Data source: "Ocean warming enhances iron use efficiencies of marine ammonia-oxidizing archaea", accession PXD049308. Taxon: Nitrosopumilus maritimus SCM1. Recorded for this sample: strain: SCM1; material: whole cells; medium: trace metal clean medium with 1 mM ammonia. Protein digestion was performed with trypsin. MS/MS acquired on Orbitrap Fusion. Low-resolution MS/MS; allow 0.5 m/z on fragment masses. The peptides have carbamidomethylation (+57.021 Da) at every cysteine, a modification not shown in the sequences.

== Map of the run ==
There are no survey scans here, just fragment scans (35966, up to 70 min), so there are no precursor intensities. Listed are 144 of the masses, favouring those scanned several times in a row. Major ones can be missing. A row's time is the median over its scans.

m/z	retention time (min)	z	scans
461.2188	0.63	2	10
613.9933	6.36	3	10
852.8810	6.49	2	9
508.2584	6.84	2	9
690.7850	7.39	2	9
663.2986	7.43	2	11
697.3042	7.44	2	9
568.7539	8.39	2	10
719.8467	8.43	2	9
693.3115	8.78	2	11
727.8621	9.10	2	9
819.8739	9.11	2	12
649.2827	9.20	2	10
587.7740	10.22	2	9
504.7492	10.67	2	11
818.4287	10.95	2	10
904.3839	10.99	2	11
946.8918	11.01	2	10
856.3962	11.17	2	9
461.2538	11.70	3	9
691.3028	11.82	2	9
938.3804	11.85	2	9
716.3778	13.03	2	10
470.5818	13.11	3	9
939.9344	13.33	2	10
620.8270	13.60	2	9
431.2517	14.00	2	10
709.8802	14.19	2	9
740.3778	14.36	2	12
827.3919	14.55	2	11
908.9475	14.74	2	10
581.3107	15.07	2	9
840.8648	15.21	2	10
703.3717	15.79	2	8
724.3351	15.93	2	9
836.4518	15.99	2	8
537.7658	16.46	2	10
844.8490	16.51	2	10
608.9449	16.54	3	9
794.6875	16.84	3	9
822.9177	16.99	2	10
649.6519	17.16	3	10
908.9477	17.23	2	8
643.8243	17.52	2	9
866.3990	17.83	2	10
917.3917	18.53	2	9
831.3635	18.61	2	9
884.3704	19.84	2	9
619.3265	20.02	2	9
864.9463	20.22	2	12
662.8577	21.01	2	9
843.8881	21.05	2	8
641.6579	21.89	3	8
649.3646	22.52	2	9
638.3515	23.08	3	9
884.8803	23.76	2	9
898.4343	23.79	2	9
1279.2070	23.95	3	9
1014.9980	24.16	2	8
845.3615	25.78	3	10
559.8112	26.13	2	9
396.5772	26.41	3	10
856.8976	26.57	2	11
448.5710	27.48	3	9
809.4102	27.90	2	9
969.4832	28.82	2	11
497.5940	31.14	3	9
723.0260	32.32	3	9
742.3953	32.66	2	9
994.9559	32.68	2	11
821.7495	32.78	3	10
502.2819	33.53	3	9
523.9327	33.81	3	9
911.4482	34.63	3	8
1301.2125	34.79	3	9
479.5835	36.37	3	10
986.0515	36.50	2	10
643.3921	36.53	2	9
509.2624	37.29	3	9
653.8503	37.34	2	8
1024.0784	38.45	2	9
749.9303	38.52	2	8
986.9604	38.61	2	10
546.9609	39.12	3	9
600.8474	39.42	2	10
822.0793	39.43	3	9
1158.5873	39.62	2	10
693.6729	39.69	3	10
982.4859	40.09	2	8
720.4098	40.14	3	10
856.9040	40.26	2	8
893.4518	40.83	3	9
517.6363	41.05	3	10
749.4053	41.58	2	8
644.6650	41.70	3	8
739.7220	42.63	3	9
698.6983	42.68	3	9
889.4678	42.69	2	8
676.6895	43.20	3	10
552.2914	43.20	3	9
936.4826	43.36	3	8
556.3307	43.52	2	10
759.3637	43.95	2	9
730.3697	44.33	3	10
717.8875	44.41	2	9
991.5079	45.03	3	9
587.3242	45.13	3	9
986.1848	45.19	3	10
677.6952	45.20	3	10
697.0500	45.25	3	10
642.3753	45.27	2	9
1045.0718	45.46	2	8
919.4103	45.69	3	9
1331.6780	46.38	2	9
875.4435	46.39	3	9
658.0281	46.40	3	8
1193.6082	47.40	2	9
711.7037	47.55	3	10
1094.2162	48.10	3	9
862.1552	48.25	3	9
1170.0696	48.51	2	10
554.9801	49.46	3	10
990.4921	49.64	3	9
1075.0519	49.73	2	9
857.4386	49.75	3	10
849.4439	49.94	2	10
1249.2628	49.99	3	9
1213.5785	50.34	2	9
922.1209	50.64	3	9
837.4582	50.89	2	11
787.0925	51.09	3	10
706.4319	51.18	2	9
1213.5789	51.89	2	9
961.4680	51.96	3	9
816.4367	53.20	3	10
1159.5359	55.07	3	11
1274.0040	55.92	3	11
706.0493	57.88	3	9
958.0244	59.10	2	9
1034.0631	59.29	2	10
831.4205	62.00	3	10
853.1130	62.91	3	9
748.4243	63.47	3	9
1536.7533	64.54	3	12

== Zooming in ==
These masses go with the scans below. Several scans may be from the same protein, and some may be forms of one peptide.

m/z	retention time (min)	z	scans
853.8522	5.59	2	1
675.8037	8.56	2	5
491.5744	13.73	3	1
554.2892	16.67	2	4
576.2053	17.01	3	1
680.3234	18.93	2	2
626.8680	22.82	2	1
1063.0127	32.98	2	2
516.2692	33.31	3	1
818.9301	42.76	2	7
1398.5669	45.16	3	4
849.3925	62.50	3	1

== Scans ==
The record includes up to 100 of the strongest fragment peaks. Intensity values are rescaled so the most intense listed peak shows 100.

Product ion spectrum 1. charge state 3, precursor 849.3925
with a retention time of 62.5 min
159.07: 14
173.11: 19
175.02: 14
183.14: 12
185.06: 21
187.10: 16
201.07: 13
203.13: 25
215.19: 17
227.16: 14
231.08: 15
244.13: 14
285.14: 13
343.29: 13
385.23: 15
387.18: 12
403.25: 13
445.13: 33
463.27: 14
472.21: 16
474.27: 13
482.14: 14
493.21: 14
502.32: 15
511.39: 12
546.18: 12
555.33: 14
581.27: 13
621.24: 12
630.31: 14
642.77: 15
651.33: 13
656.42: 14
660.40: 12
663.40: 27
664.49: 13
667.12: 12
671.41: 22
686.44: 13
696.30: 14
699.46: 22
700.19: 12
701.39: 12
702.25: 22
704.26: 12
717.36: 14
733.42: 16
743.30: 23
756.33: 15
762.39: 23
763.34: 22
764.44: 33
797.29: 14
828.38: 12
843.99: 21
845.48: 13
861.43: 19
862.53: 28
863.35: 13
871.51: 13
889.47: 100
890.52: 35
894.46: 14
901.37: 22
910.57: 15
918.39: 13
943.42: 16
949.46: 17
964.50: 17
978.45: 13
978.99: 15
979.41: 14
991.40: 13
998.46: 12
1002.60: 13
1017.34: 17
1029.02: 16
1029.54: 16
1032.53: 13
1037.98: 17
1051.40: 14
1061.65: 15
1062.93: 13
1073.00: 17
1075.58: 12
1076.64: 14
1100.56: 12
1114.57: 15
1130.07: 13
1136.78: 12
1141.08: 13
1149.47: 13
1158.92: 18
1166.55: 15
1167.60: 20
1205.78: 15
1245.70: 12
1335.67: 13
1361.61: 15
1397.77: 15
Proposed peptide: unknown

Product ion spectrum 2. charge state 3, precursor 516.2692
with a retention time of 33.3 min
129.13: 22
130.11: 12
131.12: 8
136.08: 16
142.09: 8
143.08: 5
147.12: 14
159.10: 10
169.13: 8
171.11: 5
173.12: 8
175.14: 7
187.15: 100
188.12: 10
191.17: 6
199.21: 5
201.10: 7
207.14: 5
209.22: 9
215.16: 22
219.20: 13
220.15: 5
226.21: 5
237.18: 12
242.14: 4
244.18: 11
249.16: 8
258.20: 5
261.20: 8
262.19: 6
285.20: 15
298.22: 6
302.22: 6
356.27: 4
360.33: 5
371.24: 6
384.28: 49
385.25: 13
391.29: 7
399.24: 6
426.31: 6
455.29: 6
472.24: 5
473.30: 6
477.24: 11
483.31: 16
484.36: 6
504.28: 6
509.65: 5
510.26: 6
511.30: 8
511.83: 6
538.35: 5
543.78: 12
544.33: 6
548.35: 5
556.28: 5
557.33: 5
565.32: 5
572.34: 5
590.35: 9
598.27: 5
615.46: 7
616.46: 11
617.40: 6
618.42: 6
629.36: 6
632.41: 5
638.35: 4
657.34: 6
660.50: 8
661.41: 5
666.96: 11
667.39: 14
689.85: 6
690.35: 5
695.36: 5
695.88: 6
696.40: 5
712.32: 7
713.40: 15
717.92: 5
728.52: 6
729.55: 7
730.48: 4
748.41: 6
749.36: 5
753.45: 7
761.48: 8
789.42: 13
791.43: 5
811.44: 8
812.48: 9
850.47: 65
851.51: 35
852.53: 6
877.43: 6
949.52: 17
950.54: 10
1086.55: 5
Proposed peptide: DVVFHVPYLNSEK
Confidence: secure, 99%
Peak labels: 147.12 [y1], 477.24 [y4], 590.35 [y5], 753.45 [y6], 850.47 [y7], 949.52 [y8], 1086.55 [y9], 543.78 [y9++], 666.96 [y11++], 215.16 [b2], 598.27 [b5], 129.13 [y1-H2O], 258.20 [y2-H2O], 572.34 [y5-H2O], 187.15 [a2], 136.08 [imm(Y)], 851.51 [y7 iso1], 950.54 [y8 iso1]

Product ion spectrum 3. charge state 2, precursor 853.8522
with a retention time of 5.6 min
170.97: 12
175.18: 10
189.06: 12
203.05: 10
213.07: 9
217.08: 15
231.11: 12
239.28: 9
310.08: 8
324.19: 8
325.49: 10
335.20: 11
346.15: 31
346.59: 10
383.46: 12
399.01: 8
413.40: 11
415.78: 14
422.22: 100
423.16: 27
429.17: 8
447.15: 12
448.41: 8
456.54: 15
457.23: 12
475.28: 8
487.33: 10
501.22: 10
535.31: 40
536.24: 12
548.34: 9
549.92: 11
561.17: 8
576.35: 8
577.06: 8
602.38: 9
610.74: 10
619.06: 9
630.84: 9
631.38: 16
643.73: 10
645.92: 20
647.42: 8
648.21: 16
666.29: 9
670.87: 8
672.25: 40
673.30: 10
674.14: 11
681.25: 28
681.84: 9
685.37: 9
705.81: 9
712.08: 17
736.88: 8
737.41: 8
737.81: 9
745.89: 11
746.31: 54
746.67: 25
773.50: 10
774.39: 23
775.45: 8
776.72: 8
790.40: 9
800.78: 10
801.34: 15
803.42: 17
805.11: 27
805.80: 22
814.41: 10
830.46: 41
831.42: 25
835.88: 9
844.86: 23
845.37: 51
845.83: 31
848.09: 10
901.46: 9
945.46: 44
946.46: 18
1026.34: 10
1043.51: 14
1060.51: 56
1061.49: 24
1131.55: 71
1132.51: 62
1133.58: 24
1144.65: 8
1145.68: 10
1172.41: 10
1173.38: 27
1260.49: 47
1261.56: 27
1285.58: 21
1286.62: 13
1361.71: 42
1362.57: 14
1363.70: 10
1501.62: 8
Proposed peptide: TDETEADDGTHISCR
Confidence: secure, 99%
Peak labels: 175.18 [y1], 335.20 [y2], 422.22 [y3], 535.31 [y4], 672.25 [y5], 773.50 [y6], 830.46 [y7], 415.78 [y7++], 945.46 [y8], 1060.51 [y9], 1131.55 [y10], 1260.49 [y11], 630.84 [y11++], 1361.71 [y12], 745.89 [y13++], 803.42 [y14++], 217.08 [b2], 346.15 [b3], 447.15 [b4], 576.35 [b5], 647.42 [b6], 1172.41 [b11], 1285.58 [b12], 1043.51 [y9-NH3], 429.17 [b4-H2O], 189.06 [a2], 548.34 [a5], 844.86 [prec-H2O++], 845.83 [prec-NH3++], 423.16 [y3 iso1], 536.24 [y4 iso1], 673.30 [y5 iso1], 831.42 [y7 iso1], 946.46 [y8 iso1], 1061.49 [y9 iso1], 1132.51 [y10 iso1], 1261.56 [y11 iso1], 1286.62 [b12 iso1], 1362.57 [y12 iso1]

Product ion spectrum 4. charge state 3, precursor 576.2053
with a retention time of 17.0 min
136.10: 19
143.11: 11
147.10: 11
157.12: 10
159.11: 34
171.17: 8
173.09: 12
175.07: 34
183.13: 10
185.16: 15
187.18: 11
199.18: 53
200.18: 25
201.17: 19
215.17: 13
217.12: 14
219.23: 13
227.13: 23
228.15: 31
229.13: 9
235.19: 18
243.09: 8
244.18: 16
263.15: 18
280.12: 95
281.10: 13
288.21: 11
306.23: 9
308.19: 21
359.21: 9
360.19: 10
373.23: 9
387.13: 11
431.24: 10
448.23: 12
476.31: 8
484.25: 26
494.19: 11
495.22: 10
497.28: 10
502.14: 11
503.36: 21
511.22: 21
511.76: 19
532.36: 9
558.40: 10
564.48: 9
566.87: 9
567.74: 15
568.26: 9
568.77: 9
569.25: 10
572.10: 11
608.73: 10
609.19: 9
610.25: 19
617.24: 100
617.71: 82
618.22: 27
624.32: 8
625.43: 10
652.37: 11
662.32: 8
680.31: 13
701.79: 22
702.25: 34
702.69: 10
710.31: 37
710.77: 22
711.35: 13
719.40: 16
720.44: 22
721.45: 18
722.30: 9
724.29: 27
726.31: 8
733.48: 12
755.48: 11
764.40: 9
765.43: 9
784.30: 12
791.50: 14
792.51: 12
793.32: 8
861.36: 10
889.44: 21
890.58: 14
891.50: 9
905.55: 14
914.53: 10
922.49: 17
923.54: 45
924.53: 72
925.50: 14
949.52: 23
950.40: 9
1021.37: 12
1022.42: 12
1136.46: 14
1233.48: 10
Proposed peptide: CFWPDCHNCCDR
Confidence: secure, 99%
Peak labels: 175.07 [y1], 610.25 [y4], 724.29 [y5], 861.36 [y6], 431.24 [y6++], 1021.37 [y7], 511.22 [y7++], 1136.46 [y8], 1233.48 [y9], 617.24 [y9++], 710.31 [y10++], 308.19 [b2], 494.19 [b3], 719.40 [b10++], 157.12 [y1-H2O], 280.12 [a2], 502.14 [b7++ or y7-H2O++], 159.11 [imm(W)]

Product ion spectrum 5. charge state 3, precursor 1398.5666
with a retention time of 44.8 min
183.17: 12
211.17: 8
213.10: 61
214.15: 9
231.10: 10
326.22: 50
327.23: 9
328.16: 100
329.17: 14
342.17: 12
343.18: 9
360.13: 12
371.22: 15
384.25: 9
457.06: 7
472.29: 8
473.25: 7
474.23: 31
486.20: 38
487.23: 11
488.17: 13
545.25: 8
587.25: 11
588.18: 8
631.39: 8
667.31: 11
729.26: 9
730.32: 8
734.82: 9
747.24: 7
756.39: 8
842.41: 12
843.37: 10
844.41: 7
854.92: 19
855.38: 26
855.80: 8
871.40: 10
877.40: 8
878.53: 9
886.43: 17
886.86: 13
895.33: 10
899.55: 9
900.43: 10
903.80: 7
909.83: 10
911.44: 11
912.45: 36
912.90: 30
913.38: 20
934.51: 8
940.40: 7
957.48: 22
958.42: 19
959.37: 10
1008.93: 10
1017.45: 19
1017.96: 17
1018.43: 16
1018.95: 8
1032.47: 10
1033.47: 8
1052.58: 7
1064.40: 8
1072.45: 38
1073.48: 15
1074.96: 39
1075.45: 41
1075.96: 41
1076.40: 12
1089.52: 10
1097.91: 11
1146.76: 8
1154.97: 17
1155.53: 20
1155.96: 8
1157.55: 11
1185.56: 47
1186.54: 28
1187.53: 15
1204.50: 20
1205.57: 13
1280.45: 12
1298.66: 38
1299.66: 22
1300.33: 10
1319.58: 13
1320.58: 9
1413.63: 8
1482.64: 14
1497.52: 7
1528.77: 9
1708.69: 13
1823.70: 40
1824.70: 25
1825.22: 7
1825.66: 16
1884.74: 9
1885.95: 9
Proposed peptide: none found

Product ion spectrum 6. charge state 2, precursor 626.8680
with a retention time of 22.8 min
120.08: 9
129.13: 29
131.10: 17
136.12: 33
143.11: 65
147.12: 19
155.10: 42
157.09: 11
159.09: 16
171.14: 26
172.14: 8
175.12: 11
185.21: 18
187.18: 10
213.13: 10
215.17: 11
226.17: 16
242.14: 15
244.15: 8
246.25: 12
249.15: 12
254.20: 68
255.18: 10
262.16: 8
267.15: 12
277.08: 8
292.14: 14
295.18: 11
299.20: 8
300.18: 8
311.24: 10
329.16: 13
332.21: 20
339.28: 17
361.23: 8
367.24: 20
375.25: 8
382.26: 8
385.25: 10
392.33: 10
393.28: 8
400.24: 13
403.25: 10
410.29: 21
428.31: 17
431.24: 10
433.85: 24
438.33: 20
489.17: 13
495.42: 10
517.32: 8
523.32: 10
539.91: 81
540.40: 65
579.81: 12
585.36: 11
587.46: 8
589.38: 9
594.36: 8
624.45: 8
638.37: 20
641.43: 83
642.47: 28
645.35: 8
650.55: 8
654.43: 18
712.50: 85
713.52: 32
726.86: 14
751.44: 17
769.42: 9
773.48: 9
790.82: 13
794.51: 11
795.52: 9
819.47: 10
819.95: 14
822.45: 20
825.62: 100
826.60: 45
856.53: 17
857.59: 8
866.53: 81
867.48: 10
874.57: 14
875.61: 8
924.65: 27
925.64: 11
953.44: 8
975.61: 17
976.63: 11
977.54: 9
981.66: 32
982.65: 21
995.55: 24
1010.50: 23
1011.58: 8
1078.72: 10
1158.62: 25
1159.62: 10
Proposed peptide: SSPGVIAPLVGQK
Confidence: secure, 99%
Peak labels: 332.21 [y3], 431.24 [y4], 641.43 [y6], 712.50 [y7], 825.62 [y8], 924.65 [y9], 981.66 [y10], 1078.72 [y11], 539.91 [y11++], 175.12 [b2], 329.16 [b4], 428.31 [b5], 822.45 [b9], 129.13 [y1-H2O], 624.45 [y6-NH3], 157.09 [b2-H2O], 254.20 [b3-H2O], 311.24 [b4-H2O], 410.29 [b5-H2O], 523.32 [b6-H2O], 594.36 [b7-H2O], 244.15 [a3], 400.24 [a5], 147.12 [y1 or a2], 642.47 [y6 iso1], 713.52 [y7 iso1], 826.60 [y8 iso1], 925.64 [y9 iso1], 982.65 [y10 iso1]

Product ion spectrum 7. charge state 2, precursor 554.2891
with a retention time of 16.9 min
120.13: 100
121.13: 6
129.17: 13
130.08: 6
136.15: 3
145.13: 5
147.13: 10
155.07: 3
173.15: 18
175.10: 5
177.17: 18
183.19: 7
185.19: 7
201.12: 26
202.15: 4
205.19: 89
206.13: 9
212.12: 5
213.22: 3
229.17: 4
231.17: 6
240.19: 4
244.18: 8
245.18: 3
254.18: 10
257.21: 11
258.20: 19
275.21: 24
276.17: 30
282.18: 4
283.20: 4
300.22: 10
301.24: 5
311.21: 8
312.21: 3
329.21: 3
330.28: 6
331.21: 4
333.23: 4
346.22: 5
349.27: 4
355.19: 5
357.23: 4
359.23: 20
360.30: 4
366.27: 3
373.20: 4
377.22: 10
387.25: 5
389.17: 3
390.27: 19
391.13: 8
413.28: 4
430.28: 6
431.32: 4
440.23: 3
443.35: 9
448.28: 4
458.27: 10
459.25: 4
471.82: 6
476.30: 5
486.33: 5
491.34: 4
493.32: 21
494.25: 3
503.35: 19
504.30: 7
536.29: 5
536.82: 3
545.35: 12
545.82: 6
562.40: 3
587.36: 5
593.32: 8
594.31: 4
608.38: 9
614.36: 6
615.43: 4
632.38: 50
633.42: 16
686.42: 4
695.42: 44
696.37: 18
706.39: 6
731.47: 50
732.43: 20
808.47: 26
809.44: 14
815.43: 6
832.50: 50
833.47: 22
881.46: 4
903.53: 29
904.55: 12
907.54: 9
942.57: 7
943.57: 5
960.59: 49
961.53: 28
Proposed peptide: IDQYVVNEK
Confidence: outside chance, 15%
Also possible: ISGFATPEGTK (outside chance, 15%)
The fragments do not clearly separate these candidates.
Peak labels (best match): 147.13 [y1], 276.17 [y2], 390.27 [y3], 229.17 [b2], 357.23 [b3], 832.50 [b7], 129.17 [y1-H2O], 258.20 [y2-H2O], 373.20 [y3-NH3], 503.35 [b4-NH3], 815.43 [b7-NH3], 201.12 [a2], 329.21 [a3], 545.35 [prec-H2O++], 136.15 [imm(Y)], 504.30 [b4-NH3 iso1], 833.47 [b7 iso1]

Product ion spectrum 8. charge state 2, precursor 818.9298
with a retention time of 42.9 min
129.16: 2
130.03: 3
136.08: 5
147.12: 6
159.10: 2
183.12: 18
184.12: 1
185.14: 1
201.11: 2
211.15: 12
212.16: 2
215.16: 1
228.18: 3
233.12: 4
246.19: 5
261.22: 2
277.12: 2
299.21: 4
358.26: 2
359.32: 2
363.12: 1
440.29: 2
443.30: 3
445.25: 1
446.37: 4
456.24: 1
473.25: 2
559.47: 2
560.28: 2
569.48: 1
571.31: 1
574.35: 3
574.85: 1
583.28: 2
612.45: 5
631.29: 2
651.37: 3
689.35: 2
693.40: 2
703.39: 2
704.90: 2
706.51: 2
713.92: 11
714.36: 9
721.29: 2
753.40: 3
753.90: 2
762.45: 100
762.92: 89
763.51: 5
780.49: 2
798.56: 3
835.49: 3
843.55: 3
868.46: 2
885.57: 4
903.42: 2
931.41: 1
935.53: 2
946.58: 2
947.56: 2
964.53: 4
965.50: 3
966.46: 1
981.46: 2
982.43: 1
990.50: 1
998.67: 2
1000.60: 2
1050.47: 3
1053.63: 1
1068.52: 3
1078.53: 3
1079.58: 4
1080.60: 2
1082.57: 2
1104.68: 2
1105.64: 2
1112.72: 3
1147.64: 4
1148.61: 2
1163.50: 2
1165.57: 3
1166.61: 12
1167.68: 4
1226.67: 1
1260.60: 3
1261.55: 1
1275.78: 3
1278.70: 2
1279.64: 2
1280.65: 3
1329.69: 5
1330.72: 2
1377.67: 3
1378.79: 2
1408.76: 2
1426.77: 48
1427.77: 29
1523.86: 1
Proposed peptide: IPPYSDEEFLSLVK
Confidence: secure, 99%
Peak labels: 147.12 [y1], 246.19 [y2], 359.32 [y3], 446.37 [y4], 706.51 [y6], 835.49 [y7], 964.53 [y8], 1079.58 [y9], 1166.61 [y10], 1329.69 [y11], 1426.77 [y12], 713.92 [y12++], 762.45 [y13++], 211.15 [b2], 1078.53 [b9], 1278.70 [b11], 130.03 [y1-NH3], 228.18 [y2-H2O], 753.40 [y13-H2O++], 1260.60 [b11-H2O], 183.12 [a2], 443.30 [a4], 1050.47 [a9], 136.08 [imm(Y)], 1080.60 [y9 iso1], 1167.68 [y10 iso1], 1261.55 [b11-H2O iso1], 1279.64 [b11 iso1], 1330.72 [y11 iso1], 1427.77 [y12 iso1]

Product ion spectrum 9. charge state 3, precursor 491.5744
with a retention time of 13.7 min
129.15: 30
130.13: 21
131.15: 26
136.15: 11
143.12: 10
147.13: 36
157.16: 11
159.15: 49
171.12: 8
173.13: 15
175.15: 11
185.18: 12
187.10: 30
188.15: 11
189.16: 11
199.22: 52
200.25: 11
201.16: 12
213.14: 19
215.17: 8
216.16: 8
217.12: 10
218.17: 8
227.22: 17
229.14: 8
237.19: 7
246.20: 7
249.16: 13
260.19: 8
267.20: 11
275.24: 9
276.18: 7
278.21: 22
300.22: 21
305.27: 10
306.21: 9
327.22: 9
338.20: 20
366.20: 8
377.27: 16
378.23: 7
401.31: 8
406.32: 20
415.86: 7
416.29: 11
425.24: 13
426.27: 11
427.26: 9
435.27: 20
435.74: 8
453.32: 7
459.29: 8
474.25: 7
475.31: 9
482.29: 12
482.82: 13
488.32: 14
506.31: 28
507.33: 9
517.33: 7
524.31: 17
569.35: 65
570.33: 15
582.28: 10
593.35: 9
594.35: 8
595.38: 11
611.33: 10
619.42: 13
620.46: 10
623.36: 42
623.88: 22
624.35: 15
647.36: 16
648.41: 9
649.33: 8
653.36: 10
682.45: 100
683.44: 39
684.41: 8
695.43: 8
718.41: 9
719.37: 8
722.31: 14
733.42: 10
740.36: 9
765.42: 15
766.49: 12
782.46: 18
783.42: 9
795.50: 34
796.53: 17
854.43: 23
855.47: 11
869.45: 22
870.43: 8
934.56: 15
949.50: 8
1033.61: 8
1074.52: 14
Proposed peptide: SAEHVSENLEVMK
Confidence: secure, 99%
Peak labels: 147.13 [y1], 278.21 [y2], 377.27 [y3], 506.31 [y4], 619.42 [y5], 733.42 [y6], 159.15 [b2], 425.24 [b4], 213.14 [b4++], 524.31 [b5], 611.33 [b6], 740.36 [b7], 854.43 [b8], 129.15 [y1-H2O], 488.32 [y4-H2O], 722.31 [b7-H2O], 131.15 [a2], 260.19 [a3 or y2-H2O], 475.31 [y8++ or b9-H2O++], 593.35 [y10++ or b6-H2O], 507.33 [y4 iso1], 855.47 [b8 iso1]

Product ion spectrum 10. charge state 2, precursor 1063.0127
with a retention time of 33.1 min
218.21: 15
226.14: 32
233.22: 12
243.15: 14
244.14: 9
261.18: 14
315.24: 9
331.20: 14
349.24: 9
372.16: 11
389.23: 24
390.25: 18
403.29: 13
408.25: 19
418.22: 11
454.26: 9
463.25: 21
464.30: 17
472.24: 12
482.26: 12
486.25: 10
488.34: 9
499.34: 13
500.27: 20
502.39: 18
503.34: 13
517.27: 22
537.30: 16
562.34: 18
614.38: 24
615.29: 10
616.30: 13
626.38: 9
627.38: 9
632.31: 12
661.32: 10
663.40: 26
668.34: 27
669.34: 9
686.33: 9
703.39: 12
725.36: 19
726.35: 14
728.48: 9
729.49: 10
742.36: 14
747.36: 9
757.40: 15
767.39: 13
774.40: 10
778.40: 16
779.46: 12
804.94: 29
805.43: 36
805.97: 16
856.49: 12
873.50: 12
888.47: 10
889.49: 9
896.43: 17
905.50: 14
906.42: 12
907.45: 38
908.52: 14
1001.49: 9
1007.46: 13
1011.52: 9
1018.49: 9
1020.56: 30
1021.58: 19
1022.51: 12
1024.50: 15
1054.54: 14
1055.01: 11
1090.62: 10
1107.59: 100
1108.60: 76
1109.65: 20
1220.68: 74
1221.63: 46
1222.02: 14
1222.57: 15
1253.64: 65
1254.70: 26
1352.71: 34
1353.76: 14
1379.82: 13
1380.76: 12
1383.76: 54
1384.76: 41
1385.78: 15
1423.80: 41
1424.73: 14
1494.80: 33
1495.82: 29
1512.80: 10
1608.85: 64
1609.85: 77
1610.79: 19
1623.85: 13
Proposed peptide: VSTDNPQYLSLEDTVNMAK
Confidence: secure, 99%
Peak labels: 218.21 [y2], 349.24 [y3], 463.25 [y4], 562.34 [y5], 663.40 [y6], 778.40 [y7], 907.45 [y8], 1020.56 [y9], 1107.59 [y10], 1220.68 [y11], 1383.76 [y12], 1608.85 [y14], 804.94 [y14++], 403.29 [b4], 517.27 [b5], 614.38 [b6], 742.36 [b7], 905.50 [b8], 1018.49 [b9], 331.20 [y3-H2O], 1494.80 [y13-NH3], 499.34 [b5-H2O], 500.27 [b5-NH3], 725.36 [b7-NH3], 888.47 [b8-NH3], 1001.49 [b9-NH3], 615.29 [b6 iso1], 908.52 [y8 iso1], 1021.58 [y9 iso1], 1108.60 [y10 iso1], 1221.63 [y11 iso1], 1384.76 [y12 iso1], 1495.82 [y13-NH3 iso1], 1609.85 [y14 iso1]

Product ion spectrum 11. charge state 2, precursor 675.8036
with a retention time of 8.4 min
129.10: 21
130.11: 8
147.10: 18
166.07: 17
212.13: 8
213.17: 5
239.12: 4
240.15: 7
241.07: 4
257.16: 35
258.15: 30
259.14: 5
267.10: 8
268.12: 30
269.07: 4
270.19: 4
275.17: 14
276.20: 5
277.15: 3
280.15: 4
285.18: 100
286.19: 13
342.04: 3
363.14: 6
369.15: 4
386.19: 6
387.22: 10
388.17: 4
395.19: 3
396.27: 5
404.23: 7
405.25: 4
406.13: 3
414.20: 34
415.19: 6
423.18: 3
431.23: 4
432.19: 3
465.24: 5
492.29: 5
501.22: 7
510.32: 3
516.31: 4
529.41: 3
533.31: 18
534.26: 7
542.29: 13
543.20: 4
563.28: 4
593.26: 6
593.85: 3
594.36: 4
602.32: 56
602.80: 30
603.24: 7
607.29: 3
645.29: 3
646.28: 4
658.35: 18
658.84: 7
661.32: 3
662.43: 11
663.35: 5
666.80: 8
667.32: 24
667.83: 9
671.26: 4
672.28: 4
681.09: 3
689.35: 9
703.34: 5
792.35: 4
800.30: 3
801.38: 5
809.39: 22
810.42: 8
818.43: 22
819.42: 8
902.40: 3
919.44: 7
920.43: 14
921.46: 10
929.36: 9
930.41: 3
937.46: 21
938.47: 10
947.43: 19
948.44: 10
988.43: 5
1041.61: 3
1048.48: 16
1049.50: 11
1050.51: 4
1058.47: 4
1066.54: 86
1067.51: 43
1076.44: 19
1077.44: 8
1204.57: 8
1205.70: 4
Proposed peptide: FHEQFEEEQK
Confidence: secure, 99%
Peak labels: 147.10 [y1], 275.17 [y2], 404.23 [y3], 533.31 [y4], 662.43 [y5], 809.39 [y6], 937.46 [y7], 1066.54 [y8], 602.32 [y9++], 285.18 [b2], 414.20 [b3], 542.29 [b4], 689.35 [b5], 818.43 [b6], 947.43 [b7], 1076.44 [b8], 1204.57 [b9], 129.10 [y1-H2O], 387.22 [y3-NH3], 516.31 [y4-NH3], 645.29 [y5-NH3], 792.35 [y6-NH3], 920.43 [y7-NH3], 267.10 [b2-H2O], 268.12 [b2-NH3], 671.26 [b5-H2O], 672.28 [b5-NH3], 800.30 [b6-H2O], 801.38 [b6-NH3], 929.36 [b7-H2O], 1058.47 [b8-H2O], 257.16 [a2], 661.32 [a5], 1048.48 [y8-H2O or a8], 415.19 [b3 iso1], 534.26 [y4 iso1], 543.20 [b4 iso1], 663.35 [y5 iso1], 810.42 [y6 iso1], 819.42 [b6 iso1], 921.46 [y7-NH3 iso1], 938.47 [y7 iso1], 948.44 [b7 iso1], 1067.51 [y8 iso1], 1077.44 [b8 iso1], 1205.70 [b9 iso1]

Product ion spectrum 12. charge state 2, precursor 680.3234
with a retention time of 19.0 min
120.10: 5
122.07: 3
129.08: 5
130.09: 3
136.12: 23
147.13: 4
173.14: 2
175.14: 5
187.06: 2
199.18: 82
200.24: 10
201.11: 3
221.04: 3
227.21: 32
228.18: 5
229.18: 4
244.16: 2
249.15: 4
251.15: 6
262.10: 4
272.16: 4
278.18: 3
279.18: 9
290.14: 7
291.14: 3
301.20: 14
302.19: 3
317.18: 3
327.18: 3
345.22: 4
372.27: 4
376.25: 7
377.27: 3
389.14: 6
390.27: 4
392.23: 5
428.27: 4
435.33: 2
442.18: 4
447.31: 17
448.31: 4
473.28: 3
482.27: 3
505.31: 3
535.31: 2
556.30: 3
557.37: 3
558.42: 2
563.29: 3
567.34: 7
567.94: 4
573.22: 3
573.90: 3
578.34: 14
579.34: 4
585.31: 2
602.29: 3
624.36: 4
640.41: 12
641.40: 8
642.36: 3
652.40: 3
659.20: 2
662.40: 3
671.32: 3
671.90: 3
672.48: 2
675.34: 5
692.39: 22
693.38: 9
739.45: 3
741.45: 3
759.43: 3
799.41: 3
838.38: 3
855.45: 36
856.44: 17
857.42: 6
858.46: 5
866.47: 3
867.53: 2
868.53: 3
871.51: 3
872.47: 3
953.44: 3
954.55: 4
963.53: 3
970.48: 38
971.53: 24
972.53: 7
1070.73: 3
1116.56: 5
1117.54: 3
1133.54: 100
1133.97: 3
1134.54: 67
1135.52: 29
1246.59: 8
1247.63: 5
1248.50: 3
Proposed peptide: IIYDYNMASNR
Confidence: secure, 99%
Peak labels: 175.14 [y1], 376.25 [y3], 447.31 [y4], 578.34 [y5], 692.39 [y6], 855.45 [y7], 970.48 [y8], 1133.54 [y9], 1246.59 [y10], 227.21 [b2], 505.31 [b4], 272.16 [y2-NH3], 675.34 [y6-NH3], 838.38 [y7-NH3], 953.44 [y8-NH3], 372.27 [b3-H2O], 199.18 [a2], 640.41 [a5], 136.12 [imm(Y)], 448.31 [y4 iso1], 579.34 [y5 iso1], 693.38 [y6 iso1], 856.44 [y7 iso1], 971.53 [y8 iso1], 1247.63 [y10 iso1]

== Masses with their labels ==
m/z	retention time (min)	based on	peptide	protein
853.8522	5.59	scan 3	TDETEADDGTHISCR	Zinc/iron-chelating domain-containing protein (A9A469)
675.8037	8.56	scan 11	FHEQFEEEQK	Proton-translocating NADH-quinone oxidoreductase, chain M (A9A3Z6)
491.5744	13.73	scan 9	SAEHVSENLEVMK	Aldo/keto reductase (A9A2C2)
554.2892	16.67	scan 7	IDQYVVNEK (only a guess)	-
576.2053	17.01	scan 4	CFWPDCHNCCDR	Zinc/iron-chelating domain-containing protein (A9A469)
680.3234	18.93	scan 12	IIYDYNMASNR	Zinc/iron-chelating domain-containing protein (A9A469)
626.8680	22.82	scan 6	SSPGVIAPLVGQK	Aldo/keto reductase (A9A2C2)
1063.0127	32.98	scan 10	VSTDNPQYLSLEDTVNMAK	Aldo/keto reductase (A9A2C2)
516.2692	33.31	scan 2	DVVFHVPYLNSEK	Zinc/iron-chelating domain-containing protein (A9A469)
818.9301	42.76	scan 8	IPPYSDEEFLSLVK	Aldo/keto reductase (A9A2C2)
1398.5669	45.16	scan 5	no label	-
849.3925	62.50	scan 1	no label	-

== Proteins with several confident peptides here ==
- Scans 2, 3, 4 and 12: 4 peptides of Zinc/iron-chelating domain-containing protein (Nmar_0357, A9A469). These scans cover residues 43-55, 62-73, 130-144 and 212-222 of its 234 residues.
- Scans 6, 8, 9 and 10: 4 peptides of Aldo/keto reductase (Nmar_0937, A9A2C2). These scans cover residues 221-239 and 323-362 of its 366 residues.